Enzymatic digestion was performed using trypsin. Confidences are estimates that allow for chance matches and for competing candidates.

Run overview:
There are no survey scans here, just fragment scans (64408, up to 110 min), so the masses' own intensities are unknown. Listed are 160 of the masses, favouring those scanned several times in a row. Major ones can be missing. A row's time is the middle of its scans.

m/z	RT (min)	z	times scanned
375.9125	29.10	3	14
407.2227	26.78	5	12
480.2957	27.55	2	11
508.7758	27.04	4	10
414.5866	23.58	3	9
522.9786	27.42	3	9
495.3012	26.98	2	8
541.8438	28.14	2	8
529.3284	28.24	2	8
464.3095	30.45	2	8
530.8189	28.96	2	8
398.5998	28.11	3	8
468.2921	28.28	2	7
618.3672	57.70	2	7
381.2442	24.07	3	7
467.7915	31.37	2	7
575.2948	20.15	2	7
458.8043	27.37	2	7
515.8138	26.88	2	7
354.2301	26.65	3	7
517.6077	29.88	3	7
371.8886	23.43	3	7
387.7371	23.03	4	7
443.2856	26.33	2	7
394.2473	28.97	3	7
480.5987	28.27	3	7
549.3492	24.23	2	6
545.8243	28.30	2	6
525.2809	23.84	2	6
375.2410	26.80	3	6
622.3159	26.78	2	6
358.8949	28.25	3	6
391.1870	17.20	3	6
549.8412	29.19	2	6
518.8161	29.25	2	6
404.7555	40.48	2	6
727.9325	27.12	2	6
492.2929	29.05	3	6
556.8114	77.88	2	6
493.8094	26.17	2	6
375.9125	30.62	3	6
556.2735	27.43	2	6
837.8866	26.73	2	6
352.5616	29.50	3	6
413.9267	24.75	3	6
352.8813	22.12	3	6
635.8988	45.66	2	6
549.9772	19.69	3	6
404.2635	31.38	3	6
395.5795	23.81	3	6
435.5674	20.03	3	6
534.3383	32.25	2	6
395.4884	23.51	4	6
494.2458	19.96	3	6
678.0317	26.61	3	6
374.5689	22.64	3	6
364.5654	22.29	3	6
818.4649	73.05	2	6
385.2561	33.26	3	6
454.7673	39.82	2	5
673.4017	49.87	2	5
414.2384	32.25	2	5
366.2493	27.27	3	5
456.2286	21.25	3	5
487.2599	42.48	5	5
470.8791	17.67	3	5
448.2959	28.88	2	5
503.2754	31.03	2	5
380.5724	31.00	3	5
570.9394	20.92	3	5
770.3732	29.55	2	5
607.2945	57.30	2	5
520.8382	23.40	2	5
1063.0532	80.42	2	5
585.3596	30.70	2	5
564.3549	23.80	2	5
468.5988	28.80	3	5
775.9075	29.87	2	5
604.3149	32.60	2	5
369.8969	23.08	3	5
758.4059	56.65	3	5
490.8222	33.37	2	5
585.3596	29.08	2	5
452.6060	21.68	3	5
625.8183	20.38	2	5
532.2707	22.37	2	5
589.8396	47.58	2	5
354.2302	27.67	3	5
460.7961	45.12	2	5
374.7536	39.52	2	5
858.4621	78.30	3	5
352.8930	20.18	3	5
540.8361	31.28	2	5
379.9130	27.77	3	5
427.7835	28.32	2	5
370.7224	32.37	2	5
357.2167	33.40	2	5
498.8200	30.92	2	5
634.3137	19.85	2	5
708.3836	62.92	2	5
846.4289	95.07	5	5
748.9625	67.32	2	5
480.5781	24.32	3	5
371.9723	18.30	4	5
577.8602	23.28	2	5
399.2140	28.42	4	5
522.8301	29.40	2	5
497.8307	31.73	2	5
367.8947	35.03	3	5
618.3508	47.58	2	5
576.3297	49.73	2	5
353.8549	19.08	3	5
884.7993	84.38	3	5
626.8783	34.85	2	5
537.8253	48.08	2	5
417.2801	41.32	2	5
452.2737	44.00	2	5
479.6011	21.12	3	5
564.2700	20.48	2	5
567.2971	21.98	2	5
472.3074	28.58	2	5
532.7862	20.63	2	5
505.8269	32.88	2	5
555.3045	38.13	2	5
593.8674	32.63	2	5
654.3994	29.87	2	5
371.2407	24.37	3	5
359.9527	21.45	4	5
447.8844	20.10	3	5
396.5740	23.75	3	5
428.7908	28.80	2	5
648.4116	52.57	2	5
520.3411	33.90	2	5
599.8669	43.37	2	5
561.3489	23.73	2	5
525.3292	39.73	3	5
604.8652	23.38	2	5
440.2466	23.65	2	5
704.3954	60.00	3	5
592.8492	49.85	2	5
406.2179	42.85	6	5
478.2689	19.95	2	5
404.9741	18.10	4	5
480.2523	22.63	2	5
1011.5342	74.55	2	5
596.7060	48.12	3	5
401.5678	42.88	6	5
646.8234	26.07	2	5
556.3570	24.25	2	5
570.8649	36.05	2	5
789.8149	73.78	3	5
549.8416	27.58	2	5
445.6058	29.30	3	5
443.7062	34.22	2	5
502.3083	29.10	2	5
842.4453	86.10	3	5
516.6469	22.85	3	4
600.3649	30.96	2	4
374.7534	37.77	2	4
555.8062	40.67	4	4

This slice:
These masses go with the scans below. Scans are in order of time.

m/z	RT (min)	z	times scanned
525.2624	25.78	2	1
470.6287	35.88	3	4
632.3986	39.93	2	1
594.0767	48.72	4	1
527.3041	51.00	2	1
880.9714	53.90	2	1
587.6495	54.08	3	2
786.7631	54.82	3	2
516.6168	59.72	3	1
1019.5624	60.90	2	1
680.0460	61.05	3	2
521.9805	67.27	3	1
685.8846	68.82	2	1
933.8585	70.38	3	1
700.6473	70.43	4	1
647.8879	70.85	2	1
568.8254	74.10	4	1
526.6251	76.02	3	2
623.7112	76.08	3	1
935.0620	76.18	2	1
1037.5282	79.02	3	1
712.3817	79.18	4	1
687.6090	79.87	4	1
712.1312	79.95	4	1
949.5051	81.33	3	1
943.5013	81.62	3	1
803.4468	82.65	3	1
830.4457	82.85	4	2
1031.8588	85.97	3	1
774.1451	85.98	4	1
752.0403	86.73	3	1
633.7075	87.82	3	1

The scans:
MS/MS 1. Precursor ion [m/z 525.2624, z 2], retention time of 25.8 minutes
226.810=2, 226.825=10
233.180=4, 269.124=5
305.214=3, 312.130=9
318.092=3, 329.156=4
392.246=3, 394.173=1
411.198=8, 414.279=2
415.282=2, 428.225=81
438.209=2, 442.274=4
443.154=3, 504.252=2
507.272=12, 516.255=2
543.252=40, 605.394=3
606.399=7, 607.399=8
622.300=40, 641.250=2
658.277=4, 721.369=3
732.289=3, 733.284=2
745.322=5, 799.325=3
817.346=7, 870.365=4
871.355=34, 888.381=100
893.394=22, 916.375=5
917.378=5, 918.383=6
Best candidate: (tmtpro)-SDDVN(-nh3)GR
Estimated probability: 60%
Also possible: none in contention
Annotation: 428.225 y4 | 622.300 b3 | 543.252 y5 | 507.272 b2 | 312.130 y3-NH3 | 411.198 y4-NH3 | 329.156 y3 | 658.277 y6 | 392.246 b1 | 721.369 b4 | 305.214 tag ion | 641.250 y6-NH3 | 516.255 precursor-H2O(2+)

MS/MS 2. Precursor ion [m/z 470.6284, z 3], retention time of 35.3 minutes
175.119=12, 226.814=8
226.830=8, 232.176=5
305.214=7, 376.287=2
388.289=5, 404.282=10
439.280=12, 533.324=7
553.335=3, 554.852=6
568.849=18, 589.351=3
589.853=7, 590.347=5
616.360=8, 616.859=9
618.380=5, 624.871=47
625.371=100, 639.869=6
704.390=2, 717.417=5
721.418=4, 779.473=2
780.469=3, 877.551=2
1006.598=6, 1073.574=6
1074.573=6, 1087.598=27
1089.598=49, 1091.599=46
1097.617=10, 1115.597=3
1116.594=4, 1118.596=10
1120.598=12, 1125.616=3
Best candidate: (tmtpro)-VEGNK(tmtpro)VR
Estimated probability: 99%
Also possible: none in contention
Annotation: 568.849 b5(2+) | 175.119 y1 | 439.280 y5(2+) | 404.282 b1 | 305.214 tag ion | 533.324 b2 | 1006.598 y6 | 590.347 b3 | 618.380 b6(2+) | 877.551 y5 | 704.390 b4 | 376.287 a1

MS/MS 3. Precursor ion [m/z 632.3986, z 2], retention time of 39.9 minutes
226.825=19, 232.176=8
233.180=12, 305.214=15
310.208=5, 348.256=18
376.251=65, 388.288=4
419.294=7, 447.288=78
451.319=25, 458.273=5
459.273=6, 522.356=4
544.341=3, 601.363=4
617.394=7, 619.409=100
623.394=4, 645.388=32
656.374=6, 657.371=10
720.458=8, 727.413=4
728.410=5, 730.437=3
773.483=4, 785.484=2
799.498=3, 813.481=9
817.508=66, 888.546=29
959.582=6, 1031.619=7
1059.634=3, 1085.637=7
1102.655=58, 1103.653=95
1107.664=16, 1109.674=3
Best candidate: (tmtpro)-AAPTPAK(tmtpro)
Estimated probability: 90%
Also possible: none in contention
Annotation: 619.409 y3 | 447.288 b2 | 817.508 y5 | 376.251 b1 | 645.388 b4 | 888.546 y6 | 451.319 y1 | 348.256 a1 | 305.214 tag ion | 813.481 b6 | 720.458 y4 | 419.294 a2 | 617.394 a4 | 623.394 precursor-H2O(2+) | 522.356 y2 | 799.498 y5-H2O | 544.341 b3 | 785.484 a6

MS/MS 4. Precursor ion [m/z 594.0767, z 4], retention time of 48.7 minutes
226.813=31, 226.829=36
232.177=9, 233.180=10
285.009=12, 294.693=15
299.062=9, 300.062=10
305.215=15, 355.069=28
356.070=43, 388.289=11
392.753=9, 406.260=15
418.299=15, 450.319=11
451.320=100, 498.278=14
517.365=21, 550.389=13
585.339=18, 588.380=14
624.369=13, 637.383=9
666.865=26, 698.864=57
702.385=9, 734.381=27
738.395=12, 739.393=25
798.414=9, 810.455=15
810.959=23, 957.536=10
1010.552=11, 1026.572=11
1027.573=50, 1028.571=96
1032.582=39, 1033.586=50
Best candidate: (tmtpro)-AGRPM(ox)IYTADAAGNNVK(tmtpro)
Estimated probability: 90%
Also possible: none in contention
Annotation: 451.320 y1 | 698.864 b10(2+) | 734.381 b11(2+) | 305.215 tag ion | 550.389 y2 | 798.414 b13(2+)

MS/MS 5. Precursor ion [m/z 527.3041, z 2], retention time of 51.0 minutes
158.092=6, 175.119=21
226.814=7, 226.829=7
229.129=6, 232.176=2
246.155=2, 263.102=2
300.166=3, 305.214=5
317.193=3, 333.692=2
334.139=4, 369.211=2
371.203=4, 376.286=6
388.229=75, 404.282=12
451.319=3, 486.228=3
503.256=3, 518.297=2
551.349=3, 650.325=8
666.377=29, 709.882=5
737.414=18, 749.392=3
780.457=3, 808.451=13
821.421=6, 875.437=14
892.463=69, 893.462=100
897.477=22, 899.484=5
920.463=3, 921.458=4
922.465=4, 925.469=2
Best candidate: (tmtpro)-VFDAAAR
Estimated probability: 99%
Also possible: none in contention
Annotation: 388.229 y4 | 666.377 b3 | 175.119 y1 | 737.414 b4 | 808.451 b5 | 404.282 b1 | 650.325 y6 | 376.286 a1 | 158.092 y1-NH3 | 229.129 y2-NH3 | 305.214 tag ion | 371.203 y4-NH3 | 334.139 internal-FDA | 503.256 y5 | 486.228 y5-NH3 | 551.349 b2 | 780.457 a5 | 317.193 y3 | 300.166 y3-NH3 | 246.155 y2 | 263.102 internal-FD | 518.297 precursor-H2O(2+)

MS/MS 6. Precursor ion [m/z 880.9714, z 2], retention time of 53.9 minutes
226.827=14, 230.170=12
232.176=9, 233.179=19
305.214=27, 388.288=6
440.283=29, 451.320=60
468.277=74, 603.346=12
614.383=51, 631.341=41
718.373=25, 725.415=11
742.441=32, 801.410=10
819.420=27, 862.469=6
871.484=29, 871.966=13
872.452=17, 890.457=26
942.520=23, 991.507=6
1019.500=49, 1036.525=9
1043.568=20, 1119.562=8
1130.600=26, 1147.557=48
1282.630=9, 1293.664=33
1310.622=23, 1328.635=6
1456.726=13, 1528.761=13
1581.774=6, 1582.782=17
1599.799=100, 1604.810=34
Best candidate: (tmtpro)-YYSTAEQYK(tmtpro)
Estimated probability: 99%
Also possible: none in contention
Annotation: 468.277 b1 | 451.320 y1 | 614.383 y2 | 1019.500 b6 | 1147.557 b7 | 631.341 b2 | 1293.664 y8 | 742.441 y3 | 440.283 a1 | 871.484 y4 | 305.214 tag ion | 819.420 b4 | 1130.600 y7 | 890.457 b5 | 718.373 b3 | 1310.622 b8 | 942.520 y5 | 1043.568 y6 | 872.452 precursor-NH3(2+) | 871.966 precursor-H2O(2+) | 603.346 a2 | 725.415 y3-NH3 | 801.410 b4-H2O | 1282.630 a8 | 1119.562 a7 | 991.507 a6

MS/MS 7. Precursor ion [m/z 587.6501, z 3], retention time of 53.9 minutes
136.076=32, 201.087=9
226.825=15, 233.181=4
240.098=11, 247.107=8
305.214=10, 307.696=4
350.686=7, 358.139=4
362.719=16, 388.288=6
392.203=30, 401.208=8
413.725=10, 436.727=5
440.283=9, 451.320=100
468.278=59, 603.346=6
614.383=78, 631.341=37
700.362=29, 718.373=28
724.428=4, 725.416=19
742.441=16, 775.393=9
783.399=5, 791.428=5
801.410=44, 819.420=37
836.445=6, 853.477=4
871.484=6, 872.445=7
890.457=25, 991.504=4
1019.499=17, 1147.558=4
Same neutral mass as scan 6, at another charge and at about the same time. Shared peaks include that scan's b4, b5, b6, b7, y1, y2, y3 and y4.
Best candidate: (tmtpro)-YYSTAEQYK(tmtpro)
Estimated probability: 99%
Also possible: none in contention
Annotation: 451.320 y1 | 614.383 y2 | 468.278 b1 | 801.410 b4-H2O | 819.420 b4 | 631.341 b2 | 136.076 imm(Y) | 700.362 b3-H2O | 718.373 b3 | 890.457 b5 | 725.416 y3-NH3 | 1019.499 b6 | 742.441 y3 | 305.214 tag ion | 440.283 a1 | 201.087 internal-AE | 872.445 b5-H2O | 871.484 y4 | 603.346 a2 | 791.428 a4 | 724.428 y3-H2O | 853.477 y4-H2O | 1147.558 b7 | 307.696 y2(2+) | 991.504 a6

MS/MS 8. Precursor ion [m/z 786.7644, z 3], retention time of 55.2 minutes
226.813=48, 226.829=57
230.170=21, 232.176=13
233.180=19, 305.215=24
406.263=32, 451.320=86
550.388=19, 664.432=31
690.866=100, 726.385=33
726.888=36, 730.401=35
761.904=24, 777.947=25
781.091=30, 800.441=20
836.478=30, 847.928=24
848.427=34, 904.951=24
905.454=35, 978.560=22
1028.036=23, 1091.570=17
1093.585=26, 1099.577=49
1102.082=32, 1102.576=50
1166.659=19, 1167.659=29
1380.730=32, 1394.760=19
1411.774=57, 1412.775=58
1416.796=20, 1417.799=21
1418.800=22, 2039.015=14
Best candidate: (tmtpro)-AGRPMIYTADAAGN(deam)NVK(tmtpro)
Estimated probability: 85%
Also possible: none in contention
Annotation: 690.866 b10(2+) | 451.320 y1 | 726.888 b11(2+) isotope | 905.454 b15(2+) isotope | 848.427 b14(2+) isotope | 726.385 b11(2+) | 1380.730 b10 | 664.432 y3 | 781.091 precursor-NH3(3+) | 836.478 y5 | 1093.585 y8 | 904.951 b15(2+) | 305.215 tag ion | 847.928 b14(2+) | 761.904 b12(2+) | 978.560 y7 | 800.441 b5-NH3 | 550.388 y2

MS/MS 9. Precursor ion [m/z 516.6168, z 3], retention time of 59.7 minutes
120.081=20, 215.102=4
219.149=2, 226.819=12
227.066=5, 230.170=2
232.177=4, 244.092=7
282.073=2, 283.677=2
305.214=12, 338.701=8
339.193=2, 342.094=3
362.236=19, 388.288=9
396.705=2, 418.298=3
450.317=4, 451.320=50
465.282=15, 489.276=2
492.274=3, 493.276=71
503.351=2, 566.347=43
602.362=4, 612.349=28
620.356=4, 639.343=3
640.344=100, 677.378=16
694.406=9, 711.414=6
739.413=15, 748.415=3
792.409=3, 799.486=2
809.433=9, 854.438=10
Best candidate: (tmtpro)-GMFVDQDK(tmtpro)
Estimated probability: 99%
Also possible: none in contention
Annotation: 640.344 b3 | 493.276 b2 | 451.320 y1 | 566.347 y2 | 612.349 a3 | 120.081 imm(F) | 362.236 b1 | 677.378 y3-NH3 | 465.282 a2 | 739.413 b4 | 305.214 tag ion | 854.438 b5 | 809.433 y4 | 694.406 y3 | 338.701 y3-H2O(2+) | 244.092 internal-DQ | 711.414 a4 | 215.102 internal-VD | 792.409 y4-NH3 | 339.193 y3-NH3(2+) | 283.677 y2(2+) | 396.705 y4-NH3(2+)

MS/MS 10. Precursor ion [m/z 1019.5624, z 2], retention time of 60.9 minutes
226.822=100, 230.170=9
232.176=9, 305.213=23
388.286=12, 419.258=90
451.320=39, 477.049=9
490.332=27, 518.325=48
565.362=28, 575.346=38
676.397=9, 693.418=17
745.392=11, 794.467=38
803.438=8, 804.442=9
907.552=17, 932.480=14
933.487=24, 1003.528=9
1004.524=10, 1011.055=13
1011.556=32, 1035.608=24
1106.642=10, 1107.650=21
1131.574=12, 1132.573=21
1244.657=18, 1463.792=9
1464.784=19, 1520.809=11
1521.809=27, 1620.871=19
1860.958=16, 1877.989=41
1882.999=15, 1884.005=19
Best candidate: (tmtpro)-NVGPMEAGALTQNK(tmtpro)
Estimated probability: 99%
Also possible: none in contention
Annotation: 419.258 b1 | 518.325 b2 | 451.320 y1 | 794.467 y4 | 575.346 b3 | 565.362 y2 | 490.332 a2 | 1035.608 y7 | 305.213 tag ion | 1244.657 b10 | 693.418 y3 | 907.552 y5 | 932.480 b6 | 1011.055 precursor-NH3(2+) | 1131.574 b9 | 1520.809 y12 | 1106.642 y8 | 1004.524 b7 isotope | 1463.792 y11 | 676.397 y3-NH3 | 1003.528 b7 | 804.442 b5 isotope | 803.438 b5

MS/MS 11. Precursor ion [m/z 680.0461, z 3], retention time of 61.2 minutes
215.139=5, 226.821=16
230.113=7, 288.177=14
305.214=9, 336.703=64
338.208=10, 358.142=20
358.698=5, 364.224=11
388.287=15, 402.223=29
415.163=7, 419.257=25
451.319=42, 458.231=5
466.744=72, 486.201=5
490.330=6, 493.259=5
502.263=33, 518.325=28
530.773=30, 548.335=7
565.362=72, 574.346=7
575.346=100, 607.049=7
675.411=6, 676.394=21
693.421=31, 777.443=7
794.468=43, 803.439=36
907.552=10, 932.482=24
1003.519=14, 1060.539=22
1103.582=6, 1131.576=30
Same neutral mass as scan 10, in a different charge state and at about the same time. Shared peaks include scan 10's b6, b7, b9, y1, y2, y3, y4 and y5.
Best candidate: (tmtpro)-NVGPMEAGALTQNK(tmtpro)
Estimated probability: 99%
Also possible: none in contention
Annotation: 575.346 b3 | 565.362 y2 | 794.468 y4 | 451.319 y1 | 803.439 b5 | 693.421 y3 | 1131.576 b9 | 518.325 b2 | 419.257 b1 | 932.482 b6 | 1060.539 b8 | 676.394 y3-NH3 | 358.142 internal-PME | 1003.519 b7 | 907.552 y5 | 305.214 tag ion | 777.443 y4-NH3 | 230.113 internal-TQ | 415.163 internal-GPME | 548.335 y2-NH3 | 490.330 a2 | 1103.582 a9 | 675.411 y3-H2O | 486.201 internal-PMEAG | 215.139 internal-LT

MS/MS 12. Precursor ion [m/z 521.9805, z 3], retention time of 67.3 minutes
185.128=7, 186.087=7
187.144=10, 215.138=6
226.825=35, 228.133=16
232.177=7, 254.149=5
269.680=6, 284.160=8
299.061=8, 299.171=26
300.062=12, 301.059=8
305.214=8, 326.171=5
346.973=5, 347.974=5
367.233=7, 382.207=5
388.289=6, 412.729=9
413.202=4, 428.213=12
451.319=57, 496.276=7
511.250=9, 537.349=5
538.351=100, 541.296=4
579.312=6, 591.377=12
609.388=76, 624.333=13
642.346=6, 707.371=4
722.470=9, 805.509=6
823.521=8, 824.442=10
Best candidate: INALETVTIASK(tmtpro)
Estimated probability: 98%
Also possible: none in contention
Annotation: 538.351 y2 | 609.388 y3 | 451.319 y1 | 299.171 b3 | 228.133 b2 | 624.333 b6-H2O | 591.377 y3-H2O | 428.213 internal-NALE | 187.144 internal-TI-CO | 824.442 b8-H2O | 722.470 y4 | 823.521 y5 | 305.214 tag ion | 185.128 internal-AL | 186.087 internal-NA | 269.680 y2(2+) | 642.346 b6 | 215.138 internal-TI | 805.509 y5-H2O | 541.296 b5

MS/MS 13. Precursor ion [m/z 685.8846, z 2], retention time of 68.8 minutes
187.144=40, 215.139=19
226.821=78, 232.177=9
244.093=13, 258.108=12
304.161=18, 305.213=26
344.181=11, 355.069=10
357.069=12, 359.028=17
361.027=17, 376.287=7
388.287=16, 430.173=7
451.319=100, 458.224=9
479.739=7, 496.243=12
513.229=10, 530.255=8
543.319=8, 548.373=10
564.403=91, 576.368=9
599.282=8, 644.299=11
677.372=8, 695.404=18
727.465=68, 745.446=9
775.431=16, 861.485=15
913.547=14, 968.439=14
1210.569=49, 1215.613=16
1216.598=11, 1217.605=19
Best candidate: TIENWYLK(tmtpro)
Estimated probability: 99%
Also possible: none in contention
Annotation: 451.319 y1 | 564.403 y2 | 727.465 y3 | 187.144 a2 | 305.213 tag ion | 215.139 b2 | 913.547 y4 | 244.093 internal-EN | 344.181 b3 | 644.299 b5 | 458.224 b4 | 677.372 precursor-NH3(2+) | 430.173 internal-ENW

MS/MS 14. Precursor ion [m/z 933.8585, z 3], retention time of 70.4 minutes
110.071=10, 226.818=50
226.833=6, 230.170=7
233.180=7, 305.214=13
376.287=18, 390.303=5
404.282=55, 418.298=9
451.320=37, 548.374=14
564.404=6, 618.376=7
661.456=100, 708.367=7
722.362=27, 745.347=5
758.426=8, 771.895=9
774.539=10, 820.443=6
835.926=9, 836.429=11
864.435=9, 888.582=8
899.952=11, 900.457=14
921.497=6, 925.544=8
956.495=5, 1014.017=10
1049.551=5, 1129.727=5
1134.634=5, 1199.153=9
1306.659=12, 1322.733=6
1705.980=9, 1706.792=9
Best candidate: (tmtpro)-VPEQYQQEHVQGAINIPLK(tmtpro)
Estimated probability: 99%
Also possible: none in contention
Annotation: 661.456 y3 | 404.282 b1 | 451.320 y1 | 722.362 b9(2+) | 376.287 a1 | 900.457 b13(2+) isotope | 305.214 tag ion | 1306.659 b8 | 836.429 b11(2+) isotope | 899.952 b13(2+) | 110.071 imm(H) | 774.539 y4 | 771.895 b10(2+) | 864.435 b12(2+) | 835.926 b11(2+) | 888.582 y5 | 921.497 b5 | 564.404 y2 | 1129.727 y8 | 956.495 b14(2+) | 1049.551 b6

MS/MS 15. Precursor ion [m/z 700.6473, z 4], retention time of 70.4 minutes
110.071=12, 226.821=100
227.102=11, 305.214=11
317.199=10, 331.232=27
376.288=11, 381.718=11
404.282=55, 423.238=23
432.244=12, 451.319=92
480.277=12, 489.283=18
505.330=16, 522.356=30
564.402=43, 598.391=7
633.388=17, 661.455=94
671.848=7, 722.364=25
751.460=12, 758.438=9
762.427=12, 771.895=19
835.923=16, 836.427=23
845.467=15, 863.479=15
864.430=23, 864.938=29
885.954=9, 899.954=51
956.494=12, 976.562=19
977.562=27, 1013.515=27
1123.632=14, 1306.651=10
Same neutral mass as scan 14, in a different charge state and at about the same time. Shared peaks include that scan's b10(2+), b11(2+), b12(2+), b13(2+), b14(2+), y1, y2 and y3.
Best candidate: (tmtpro)-VPEQYQQEHVQGAINIPLK(tmtpro)
Estimated probability: 99%
Also possible: none in contention
Annotation: 661.455 y3 | 451.319 y1 | 404.282 b1 | 899.954 b13(2+) | 564.402 y2 | 864.938 b12(2+) isotope | 1013.515 b15(2+) | 331.232 y3(2+) | 722.364 b9(2+) | 864.430 b12(2+) | 836.427 b11(2+) isotope | 771.895 b10(2+) | 835.923 b11(2+) | 956.494 b14(2+) | 110.071 imm(H) | 376.288 a1 | 227.102 internal-PE | 305.214 tag ion | 1306.651 b8 | 758.438 b4
Likely interfering peptide: (tmtpro)-TVQETLFPETQAK(tmtpro) (3+, m/z 700.73): 505.330 b2 | 522.356 y2 | 633.388 b3 | 751.460 y4 | 762.427 b4 | 863.479 b5 | 976.562 b6 | 977.562 y6 | 1123.632 b7

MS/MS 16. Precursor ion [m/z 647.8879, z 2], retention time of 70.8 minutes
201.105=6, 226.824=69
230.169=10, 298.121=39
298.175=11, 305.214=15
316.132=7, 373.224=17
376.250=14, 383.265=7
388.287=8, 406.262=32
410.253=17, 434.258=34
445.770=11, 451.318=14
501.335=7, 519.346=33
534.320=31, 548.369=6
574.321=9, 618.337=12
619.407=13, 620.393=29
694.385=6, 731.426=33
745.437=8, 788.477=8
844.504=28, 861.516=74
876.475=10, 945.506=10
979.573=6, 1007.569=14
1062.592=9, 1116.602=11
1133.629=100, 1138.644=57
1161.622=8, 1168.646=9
Best candidate: (tmtpro)-EPSLIYLR
Estimated probability: 95%
Also possible: none in contention
Annotation: 861.516 y7 | 434.258 b1 | 731.426 b4 | 406.262 a1 | 844.504 b5 | 305.214 tag ion | 1007.569 b6 | 618.337 b3 | 298.175 internal-PSL | 574.321 internal-PSLIY | 979.573 a6

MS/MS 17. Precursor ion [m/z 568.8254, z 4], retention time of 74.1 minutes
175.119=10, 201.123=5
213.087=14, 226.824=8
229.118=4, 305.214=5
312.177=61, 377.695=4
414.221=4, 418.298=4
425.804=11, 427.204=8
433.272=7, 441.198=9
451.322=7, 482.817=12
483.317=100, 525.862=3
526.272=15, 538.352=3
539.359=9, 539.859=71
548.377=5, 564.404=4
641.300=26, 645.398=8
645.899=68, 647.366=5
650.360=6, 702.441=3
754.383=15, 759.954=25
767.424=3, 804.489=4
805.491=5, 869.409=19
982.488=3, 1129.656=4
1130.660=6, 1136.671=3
Best candidate: (tmtpro)-LK(tmtpro)DLPDIDLDVDHR
Estimated probability: 99%
Also possible: none in contention
Annotation: 483.317 b3(2+) | 539.859 b4(2+) | 645.899 b6(2+) | 312.177 y2 | 641.300 y5 | 759.954 b8(2+) | 869.409 y7 | 526.272 y4 | 754.383 y6 | 213.087 internal-PD | 425.804 b2(2+) | 175.119 y1 | 441.198 internal-DLPD | 427.204 y3 | 305.214 tag ion | 201.123 internal-DL-CO | 377.695 y6(2+) | 229.118 internal-DL | 418.298 b1 | 702.441 b7(2+) | 982.488 y8

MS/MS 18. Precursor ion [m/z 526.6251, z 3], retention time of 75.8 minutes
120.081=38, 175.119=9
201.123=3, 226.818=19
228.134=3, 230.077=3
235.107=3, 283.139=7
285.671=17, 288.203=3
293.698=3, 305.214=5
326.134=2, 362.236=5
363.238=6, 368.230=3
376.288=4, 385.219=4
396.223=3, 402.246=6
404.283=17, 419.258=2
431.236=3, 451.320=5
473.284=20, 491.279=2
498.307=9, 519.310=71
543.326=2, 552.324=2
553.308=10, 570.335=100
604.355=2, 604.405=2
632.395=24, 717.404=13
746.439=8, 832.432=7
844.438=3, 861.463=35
Best candidate: (tmtpro)-VDLNDFPANLR
Estimated probability: 99%
Also possible: none in contention
Annotation: 570.335 y5 | 519.310 b2 | 120.081 imm(F) | 861.463 b5 | 632.395 b3 | 473.284 y4 | 404.283 b1 | 285.671 y5(2+) | 717.404 y6 | 553.308 y5-NH3 | 175.119 y1 | 746.439 b4 | 832.432 y7 | 283.139 internal-PAN | 402.246 y3 | 305.214 tag ion | 376.288 a1 | 385.219 y3-NH3 | 844.438 b5-NH3 | 230.077 internal-ND | 228.134 internal-LN | 288.203 y2 | 396.223 internal-PANL | 604.405 a3

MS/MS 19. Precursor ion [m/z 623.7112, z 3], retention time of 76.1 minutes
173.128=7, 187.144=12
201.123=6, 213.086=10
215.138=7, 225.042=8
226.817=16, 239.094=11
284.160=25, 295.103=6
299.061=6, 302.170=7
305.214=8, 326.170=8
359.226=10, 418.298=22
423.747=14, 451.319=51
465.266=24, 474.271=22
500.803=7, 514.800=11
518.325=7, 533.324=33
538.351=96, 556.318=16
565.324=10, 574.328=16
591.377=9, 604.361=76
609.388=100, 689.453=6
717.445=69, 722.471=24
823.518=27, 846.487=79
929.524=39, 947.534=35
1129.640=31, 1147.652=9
Relative to scan 12, this peptide measures about 305.19 Da heavier. Recurring here: that scan's y1, y2, y3, y4 and y5. Shifted by that mass: that scan's b2 to 533.324, b3 to 604.361, b5 to 846.487, b6 to 947.534.
Best candidate: (tmtpro)-IN(deam)ALETVTIASK(tmtpro)
Estimated probability: 99%
Also possible: none in contention
Annotation: 609.388 y3 | 538.351 y2 | 846.487 b5 | 604.361 b3 | 717.445 b4 | 451.319 y1 | 929.524 b6-H2O | 947.534 b6 | 533.324 b2 | 1129.640 b8-H2O | 823.518 y5 | 284.160 internal-TVT-H2O | 722.471 y4 | 418.298 b1 | 187.144 internal-TI-CO | 591.377 y3-H2O | 1147.652 b8 | 305.214 tag ion | 173.128 internal-TV-CO | 215.138 internal-TI | 302.170 internal-TVT | 689.453 a4 | 201.123 internal-TV

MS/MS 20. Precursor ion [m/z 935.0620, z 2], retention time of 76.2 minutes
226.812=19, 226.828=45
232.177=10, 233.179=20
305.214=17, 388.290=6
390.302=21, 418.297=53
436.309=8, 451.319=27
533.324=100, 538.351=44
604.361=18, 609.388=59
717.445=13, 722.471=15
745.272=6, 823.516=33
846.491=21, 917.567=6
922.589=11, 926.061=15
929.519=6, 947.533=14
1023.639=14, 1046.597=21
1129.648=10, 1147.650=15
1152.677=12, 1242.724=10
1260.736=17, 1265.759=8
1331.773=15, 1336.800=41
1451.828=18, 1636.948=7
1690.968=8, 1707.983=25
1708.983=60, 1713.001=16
Same neutral mass as scan 19, at another charge and at about the same time. Shared peaks include that scan's b5, b6, b8, y1, y2, y3, y4 and y5.
Best candidate: (tmtpro)-IN(deam)ALETVTIASK(tmtpro)
Estimated probability: 99%
Also possible: none in contention
Annotation: 533.324 b2 | 609.388 y3 | 418.297 b1 | 538.351 y2 | 1336.800 y10 | 823.516 y5 | 451.319 y1 | 846.491 b5 | 1046.597 b7 | 390.302 a1 | 1451.828 y11 | 604.361 b3 | 305.214 tag ion | 1260.736 b9 | 1331.773 b10 | 1147.650 b8 | 722.471 y4 | 926.061 precursor-H2O(2+) | 1023.639 y7 | 947.533 b6 | 717.445 b4 | 1152.677 y8 | 922.589 y6 | 1242.724 b9-H2O | 1129.648 b8-H2O | 1265.759 y9 | 929.519 b6-H2O

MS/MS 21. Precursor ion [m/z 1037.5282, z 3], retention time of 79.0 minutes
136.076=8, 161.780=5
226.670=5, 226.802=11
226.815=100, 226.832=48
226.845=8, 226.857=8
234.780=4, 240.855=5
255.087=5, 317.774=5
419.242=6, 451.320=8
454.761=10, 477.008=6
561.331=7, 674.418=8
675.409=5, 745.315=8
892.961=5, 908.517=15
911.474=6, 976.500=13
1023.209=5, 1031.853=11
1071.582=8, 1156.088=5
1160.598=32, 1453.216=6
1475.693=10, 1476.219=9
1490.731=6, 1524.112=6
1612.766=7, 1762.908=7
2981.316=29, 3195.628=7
Best candidate: (tmtpro)-GQAIYAYVTLNHGEEPSPELYAEVR
Estimated probability: 90%
Also possible: none in contention
Annotation: 1160.598 y10 | 908.517 b6 | 976.500 y8 | 1031.853 precursor-NH3(3+) | 1475.693 y13 | 674.418 b4 | 136.076 imm(Y) | 1071.582 b7 | 1612.766 y14 | 561.331 b3 | 911.474 b14(2+)

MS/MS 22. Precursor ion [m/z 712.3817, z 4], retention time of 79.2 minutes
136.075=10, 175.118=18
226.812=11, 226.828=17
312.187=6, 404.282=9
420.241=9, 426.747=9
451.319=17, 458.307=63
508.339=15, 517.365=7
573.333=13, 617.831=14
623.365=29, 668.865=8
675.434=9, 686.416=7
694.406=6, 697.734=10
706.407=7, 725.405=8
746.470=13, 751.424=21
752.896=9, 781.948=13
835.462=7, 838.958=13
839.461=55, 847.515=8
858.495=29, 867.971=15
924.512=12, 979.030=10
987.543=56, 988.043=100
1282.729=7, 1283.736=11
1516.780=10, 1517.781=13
Best candidate: (tmtpro)-VIGTATSENGAQAISDYLGAN(deam)GK(tmtpro)
Estimated probability: 90%
Also possible: none in contention
Annotation: 623.365 y3 | 751.424 y5 | 451.319 y1 | 508.339 y2 | 746.470 b5 | 136.075 imm(Y) | 404.282 b1 | 675.434 b4 | 847.515 b6 | 517.365 b2 | 312.187 y3(2+) | 694.406 y4

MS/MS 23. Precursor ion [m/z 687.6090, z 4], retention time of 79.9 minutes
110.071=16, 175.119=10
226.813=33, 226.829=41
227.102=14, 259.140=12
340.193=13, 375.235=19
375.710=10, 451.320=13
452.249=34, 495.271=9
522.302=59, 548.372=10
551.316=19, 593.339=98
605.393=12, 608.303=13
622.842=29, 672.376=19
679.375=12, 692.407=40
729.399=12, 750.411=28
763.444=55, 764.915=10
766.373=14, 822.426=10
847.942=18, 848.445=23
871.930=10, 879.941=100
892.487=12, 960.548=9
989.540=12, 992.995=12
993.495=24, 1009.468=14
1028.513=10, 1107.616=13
Best candidate: (tmtpro)-M(ox)VQAPIFHVNADDPEAVAFVTR
Estimated probability: 99%
Also possible: none in contention
Annotation: 879.941 b13(2+) | 593.339 y5 | 522.302 y4 | 763.444 y7 | 692.407 y6 | 452.249 b1 | 622.842 b8(2+) | 750.411 b4 | 993.495 b15(2+) isotope | 375.235 y3 | 672.376 b9(2+) | 551.316 b2 | 110.071 imm(H) | 227.102 internal-PE | 1107.616 b7 | 729.399 b10(2+) | 892.487 y8 | 989.540 y9 | 679.375 b3 | 992.995 b15(2+) | 259.140 y2-NH3 | 1028.513 b16(2+) | 822.426 b12(2+) | 175.119 y1 | 764.915 b11(2+) | 495.271 y9(2+) | 960.548 b6

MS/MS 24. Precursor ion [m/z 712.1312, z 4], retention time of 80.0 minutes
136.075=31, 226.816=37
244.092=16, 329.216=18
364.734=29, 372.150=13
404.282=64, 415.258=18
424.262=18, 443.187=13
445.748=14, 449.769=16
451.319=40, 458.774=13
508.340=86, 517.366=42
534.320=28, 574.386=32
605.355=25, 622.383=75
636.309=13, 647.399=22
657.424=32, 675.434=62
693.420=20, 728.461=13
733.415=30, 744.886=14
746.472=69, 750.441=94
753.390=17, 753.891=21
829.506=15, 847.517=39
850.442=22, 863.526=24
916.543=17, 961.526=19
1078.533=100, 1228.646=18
Relative to scan 22, this peptide measures about 1.00 Da lighter. Shared peaks include that scan's b1, b2, b4, b5, b6, y1 and y2. Shifted by that mass: that scan's y4 to 693.420.
Best candidate: (tmtpro)-VIGTATSENGAQAISDYLGANGK(tmtpro)
Estimated probability: 90%
Also possible: none in contention
Annotation: 750.441 y5 | 508.340 y2 | 622.383 y3 | 746.472 b5 | 404.282 b1 | 675.434 b4 | 517.366 b2 | 451.319 y1 | 847.517 b6 | 574.386 b3 | 657.424 b4-H2O | 136.075 imm(Y) | 733.415 y5-NH3 | 605.355 y3-NH3 | 863.526 y6 | 693.420 y4 | 1228.646 y9 | 916.543 b7-H2O | 244.092 internal-EN | 829.506 b6-H2O | 372.150 internal-ENGA | 728.461 b5-H2O

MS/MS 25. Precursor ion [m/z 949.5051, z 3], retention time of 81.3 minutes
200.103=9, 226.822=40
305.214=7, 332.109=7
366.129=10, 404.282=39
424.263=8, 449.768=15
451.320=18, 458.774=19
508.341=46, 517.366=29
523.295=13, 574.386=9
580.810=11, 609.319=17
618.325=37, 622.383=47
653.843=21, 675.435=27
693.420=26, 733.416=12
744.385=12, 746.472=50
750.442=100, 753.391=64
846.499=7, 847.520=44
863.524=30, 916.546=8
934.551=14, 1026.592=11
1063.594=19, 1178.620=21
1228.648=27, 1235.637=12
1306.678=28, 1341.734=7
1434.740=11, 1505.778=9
Same neutral mass as scan 22, in a different charge state, but 2 min later. A modification may sit on another residue here, which would move the fragments between the two sites. Shared peaks include scan 22's b1, b2, b4, b5, b6, y1 and y2.
Best candidate: (tmtpro)-VIGTATSEN(deam)GAQAISDYLGANGK(tmtpro)
Estimated probability: 99%
Also possible: none in contention
Annotation: 750.442 y5 | 746.472 b5 | 622.383 y3 | 508.341 y2 | 847.520 b6 | 404.282 b1 | 863.524 y6 | 517.366 b2 | 1306.678 b11 | 1228.648 y9 | 675.435 b4 | 693.420 y4 | 1178.620 b9 | 1063.594 b8 | 451.320 y1 | 934.551 b7 | 733.416 y5-NH3 | 1235.637 b10 | 1026.592 y7 | 1434.740 b12 | 366.129 internal-SDY | 1505.778 b13 | 200.103 internal-AQ | 574.386 b3 | 916.546 b7-H2O | 305.214 tag ion | 846.499 y6-NH3 | 332.109 internal-SEN(deam) | 1341.734 y10

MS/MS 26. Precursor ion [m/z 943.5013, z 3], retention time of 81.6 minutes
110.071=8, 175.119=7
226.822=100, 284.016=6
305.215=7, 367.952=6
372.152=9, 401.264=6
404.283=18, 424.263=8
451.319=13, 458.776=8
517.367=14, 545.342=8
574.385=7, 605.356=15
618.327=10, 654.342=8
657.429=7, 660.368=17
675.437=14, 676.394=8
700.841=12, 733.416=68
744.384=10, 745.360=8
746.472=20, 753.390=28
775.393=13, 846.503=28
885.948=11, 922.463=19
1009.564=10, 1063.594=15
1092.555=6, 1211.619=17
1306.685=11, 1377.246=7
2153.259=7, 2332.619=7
Relative to scan 24, this peptide measures about 17.01 Da lighter. Shared peaks include that scan's b1, b2, b3, b4, b5 and y1. Moved by the same mass: scan 24's y3 to 605.356, y4 to 676.394, y5 to 733.416, y6 to 846.503, y9 to 1211.619.
Best candidate: (tmtpro)-VIGTATSENGAQAISDYLGAN(-nh3)GK(tmtpro)
Estimated probability: 75%
Also possible: none in contention
Annotation: 733.416 y5 | 846.503 y6 | 746.472 b5 | 404.283 b1 | 1211.619 y9 | 605.356 y3 | 1063.594 b8 | 517.367 b2 | 675.437 b4 | 451.319 y1 | 1306.685 y10-H2O | 1009.564 y7 | 372.152 internal-ENGA | 654.342 y10-NH3(2+) | 676.394 y4 | 657.429 b4-H2O | 305.215 tag ion | 574.385 b3

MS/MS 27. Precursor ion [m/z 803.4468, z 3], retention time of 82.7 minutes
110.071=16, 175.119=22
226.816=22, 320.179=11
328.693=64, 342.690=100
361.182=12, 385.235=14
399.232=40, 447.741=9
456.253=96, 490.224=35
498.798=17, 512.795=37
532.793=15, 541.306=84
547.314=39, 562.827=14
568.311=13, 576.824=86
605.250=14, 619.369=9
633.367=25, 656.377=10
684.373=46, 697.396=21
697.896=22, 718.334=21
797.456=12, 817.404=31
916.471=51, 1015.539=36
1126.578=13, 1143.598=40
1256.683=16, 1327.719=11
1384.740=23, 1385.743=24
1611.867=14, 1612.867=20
Best candidate: (tmtpro)-QNHINLGAIQVVVLDEADR
Estimated probability: 98%
Also possible: none in contention
Annotation: 342.690 b3(2+) | 456.253 b5(2+) | 576.824 b8(2+) | 541.306 b7(2+) | 916.471 y8 | 684.373 b3 | 399.232 b4(2+) | 1143.598 y10 | 547.314 b2 | 512.795 b6(2+) | 1015.539 y9 | 490.224 y4 | 817.404 y7 | 633.367 b9(2+) | 1385.743 y13 isotope | 1384.740 y13 | 175.119 y1 | 697.896 b10(2+) isotope | 718.334 y6 | 697.396 b10(2+) | 1612.867 y15 isotope | 1256.683 y11 | 110.071 imm(H) | 532.793 b7-NH3(2+) | 1611.867 y15 | 605.250 y5 | 1126.578 y10-NH3 | 568.311 b8-NH3(2+) | 797.456 b4 | 361.182 y3 | 1327.719 y12 | 656.377 a3 | 447.741 b5-NH3(2+)

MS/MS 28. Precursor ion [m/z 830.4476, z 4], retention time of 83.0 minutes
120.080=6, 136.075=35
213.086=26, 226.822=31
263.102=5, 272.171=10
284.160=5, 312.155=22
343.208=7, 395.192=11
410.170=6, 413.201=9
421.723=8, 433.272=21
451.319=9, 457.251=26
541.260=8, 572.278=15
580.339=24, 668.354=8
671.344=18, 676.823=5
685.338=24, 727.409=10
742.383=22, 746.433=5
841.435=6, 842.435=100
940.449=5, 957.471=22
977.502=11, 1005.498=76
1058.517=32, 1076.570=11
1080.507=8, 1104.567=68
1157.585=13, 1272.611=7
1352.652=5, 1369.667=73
Best candidate: unassigned

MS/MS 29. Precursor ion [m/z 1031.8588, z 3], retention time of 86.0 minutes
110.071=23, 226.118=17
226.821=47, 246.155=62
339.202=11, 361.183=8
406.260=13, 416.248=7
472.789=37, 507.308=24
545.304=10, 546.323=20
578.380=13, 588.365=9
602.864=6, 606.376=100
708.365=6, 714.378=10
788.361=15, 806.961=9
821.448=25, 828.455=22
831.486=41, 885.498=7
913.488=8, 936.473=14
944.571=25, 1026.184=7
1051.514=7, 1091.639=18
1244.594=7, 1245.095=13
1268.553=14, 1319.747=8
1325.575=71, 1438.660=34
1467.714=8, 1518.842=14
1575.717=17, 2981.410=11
Best candidate: (tmtpro)-TTVPQIFIDAQHIGGC(cam)DDLYALDAR
Estimated probability: 99%
Also possible: none in contention
Annotation: 606.376 b3 | 1325.575 y12 | 246.155 y2 | 831.486 b5 | 1438.660 y13 | 944.571 b6 | 821.448 y7 | 507.308 b2 | 110.071 imm(H) | 828.455 b12(2+) | 1091.639 b7 | 226.118 internal-PQ | 1575.717 y14 | 788.361 y14(2+) | 1268.553 y11 | 936.473 y8 | 1518.842 b11 | 1245.095 y22(2+) isotope | 578.380 a3 | 406.260 b1 | 339.202 internal-PQI | 714.378 internal-PQIFID | 545.304 y5 | 588.365 b3-H2O | 1319.747 b9 | 361.183 y3 | 1026.184 precursor-NH3(3+) | 1244.594 y22(2+) | 708.365 y6

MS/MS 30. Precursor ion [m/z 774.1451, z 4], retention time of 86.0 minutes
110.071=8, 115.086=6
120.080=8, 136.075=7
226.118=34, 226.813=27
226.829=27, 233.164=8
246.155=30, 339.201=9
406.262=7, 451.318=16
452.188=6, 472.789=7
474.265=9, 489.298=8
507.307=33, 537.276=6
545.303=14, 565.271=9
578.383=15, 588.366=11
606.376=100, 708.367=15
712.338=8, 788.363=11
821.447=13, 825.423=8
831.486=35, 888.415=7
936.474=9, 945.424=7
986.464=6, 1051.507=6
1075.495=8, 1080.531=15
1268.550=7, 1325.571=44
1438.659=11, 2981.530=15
Same neutral mass as scan 29, at another charge and at about the same time. The peaks in common include that scan's y5, y6, y7, y8, y11, y12, y13 and y14(2+).
Best candidate: (tmtpro)-TTVPQIFIDAQHIGGC(cam)DDLYALDAR
Estimated probability: 99%
Also possible: none in contention
Annotation: 606.376 b3 | 1325.571 y12 | 831.486 b5 | 226.118 internal-PQ | 507.307 b2 | 246.155 y2 | 578.383 a3 | 708.367 y6 | 545.303 y5 | 821.447 y7 | 588.366 b3-H2O | 1438.659 y13 | 788.363 y14(2+) | 474.265 y4 | 936.474 y8 | 339.201 internal-PQI | 110.071 imm(H) | 1075.495 y19(2+) | 120.080 imm(F) | 489.298 b2-H2O | 406.262 b1 | 136.075 imm(Y) | 945.424 y17(2+) | 1268.550 y11 | 452.188 internal-DAQH | 1051.507 y9

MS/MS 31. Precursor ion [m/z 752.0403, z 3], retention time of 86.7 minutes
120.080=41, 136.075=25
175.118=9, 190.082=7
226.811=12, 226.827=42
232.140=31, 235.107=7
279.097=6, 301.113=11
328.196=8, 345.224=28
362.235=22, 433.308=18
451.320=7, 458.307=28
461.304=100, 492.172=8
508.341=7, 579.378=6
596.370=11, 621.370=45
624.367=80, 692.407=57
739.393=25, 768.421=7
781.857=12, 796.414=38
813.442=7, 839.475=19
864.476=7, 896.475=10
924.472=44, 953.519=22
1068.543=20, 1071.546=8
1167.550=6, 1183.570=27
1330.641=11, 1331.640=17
Best candidate: (tmtpro)-GVYN(deam)GQFDDNFAYLLGR
Estimated probability: 99%
Also possible: none in contention
Annotation: 461.304 b2 | 624.367 b3 | 692.407 y6 | 621.370 y5 | 924.472 b6 | 120.080 imm(F) | 796.414 b5 | 232.140 y2 | 345.224 y3 | 458.307 y4 | 1183.570 y10 | 739.393 b4 | 136.075 imm(Y) | 362.235 b1 | 953.519 y8 | 1068.543 y9 | 839.475 y7 | 433.308 a2 | 1331.640 y11 isotope | 596.370 a3 | 1330.641 y11 | 301.113 internal-N(deam)GQ | 896.475 a6 | 175.118 y1 | 1071.546 b7 | 492.172 internal-FDDN | 328.196 y3-NH3 | 768.421 a5 | 235.107 internal-AY | 279.097 internal-YN(deam)

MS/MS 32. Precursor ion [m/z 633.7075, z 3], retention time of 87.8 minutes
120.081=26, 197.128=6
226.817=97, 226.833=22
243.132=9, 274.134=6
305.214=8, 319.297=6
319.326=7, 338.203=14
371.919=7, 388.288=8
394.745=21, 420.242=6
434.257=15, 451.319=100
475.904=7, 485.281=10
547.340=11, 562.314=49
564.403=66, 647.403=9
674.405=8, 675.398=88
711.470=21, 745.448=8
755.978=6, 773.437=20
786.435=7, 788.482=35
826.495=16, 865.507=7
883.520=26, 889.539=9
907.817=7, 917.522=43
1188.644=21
Best candidate: (tmtpro)-EQLLEVGDFLK(tmtpro)
Estimated probability: 99%
Also possible: none in contention
Annotation: 451.319 y1 | 675.398 b3 | 564.403 y2 | 562.314 b2 | 917.522 b5 | 788.482 b4 | 120.081 imm(F) | 883.520 y5 | 711.470 y3 | 1188.644 b8 | 826.495 y4 | 434.257 b1 | 647.403 a3 | 243.132 internal-LE | 305.214 tag ion | 865.507 y5-H2O

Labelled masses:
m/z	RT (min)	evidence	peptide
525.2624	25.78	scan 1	(tmtpro)-SDDVN(-nh3)GR (uncertain)
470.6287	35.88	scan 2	(tmtpro)-VEGNK(tmtpro)VR
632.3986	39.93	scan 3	(tmtpro)-AAPTPAK(tmtpro)
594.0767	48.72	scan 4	(tmtpro)-AGRPM(ox)IYTADAAGNNVK(tmtpro)
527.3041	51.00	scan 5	(tmtpro)-VFDAAAR
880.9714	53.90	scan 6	(tmtpro)-YYSTAEQYK(tmtpro)
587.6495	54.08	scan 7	(tmtpro)-YYSTAEQYK(tmtpro)
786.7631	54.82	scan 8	(tmtpro)-AGRPMIYTADAAGN(deam)NVK(tmtpro)
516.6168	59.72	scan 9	(tmtpro)-GMFVDQDK(tmtpro)
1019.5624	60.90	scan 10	(tmtpro)-NVGPMEAGALTQNK(tmtpro)
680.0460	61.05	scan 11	(tmtpro)-NVGPMEAGALTQNK(tmtpro)
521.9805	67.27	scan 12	INALETVTIASK(tmtpro)
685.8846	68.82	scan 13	TIENWYLK(tmtpro)
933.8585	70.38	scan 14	(tmtpro)-VPEQYQQEHVQGAINIPLK(tmtpro)
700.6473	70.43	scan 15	(tmtpro)-VPEQYQQEHVQGAINIPLK(tmtpro)
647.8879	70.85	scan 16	(tmtpro)-EPSLIYLR
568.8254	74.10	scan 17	(tmtpro)-LK(tmtpro)DLPDIDLDVDHR
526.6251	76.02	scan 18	(tmtpro)-VDLNDFPANLR
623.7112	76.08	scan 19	(tmtpro)-IN(deam)ALETVTIASK(tmtpro)
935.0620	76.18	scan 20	(tmtpro)-IN(deam)ALETVTIASK(tmtpro)
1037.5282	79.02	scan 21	(tmtpro)-GQAIYAYVTLNHGEEPSPELYAEVR
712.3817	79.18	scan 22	(tmtpro)-VIGTATSENGAQAISDYLGAN(deam)GK(tmtpro)
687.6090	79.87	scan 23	(tmtpro)-M(ox)VQAPIFHVNADDPEAVAFVTR
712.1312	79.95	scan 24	(tmtpro)-VIGTATSENGAQAISDYLGANGK(tmtpro)
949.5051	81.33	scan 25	(tmtpro)-VIGTATSEN(deam)GAQAISDYLGANGK(tmtpro)
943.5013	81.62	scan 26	(tmtpro)-VIGTATSENGAQAISDYLGAN(-nh3)GK(tmtpro) (uncertain)
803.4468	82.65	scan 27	(tmtpro)-QNHINLGAIQVVVLDEADR
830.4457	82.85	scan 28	unknown
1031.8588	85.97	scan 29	(tmtpro)-TTVPQIFIDAQHIGGC(cam)DDLYALDAR
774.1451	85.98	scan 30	(tmtpro)-TTVPQIFIDAQHIGGC(cam)DDLYALDAR
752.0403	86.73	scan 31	(tmtpro)-GVYN(deam)GQFDDNFAYLLGR
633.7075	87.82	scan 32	(tmtpro)-EQLLEVGDFLK(tmtpro)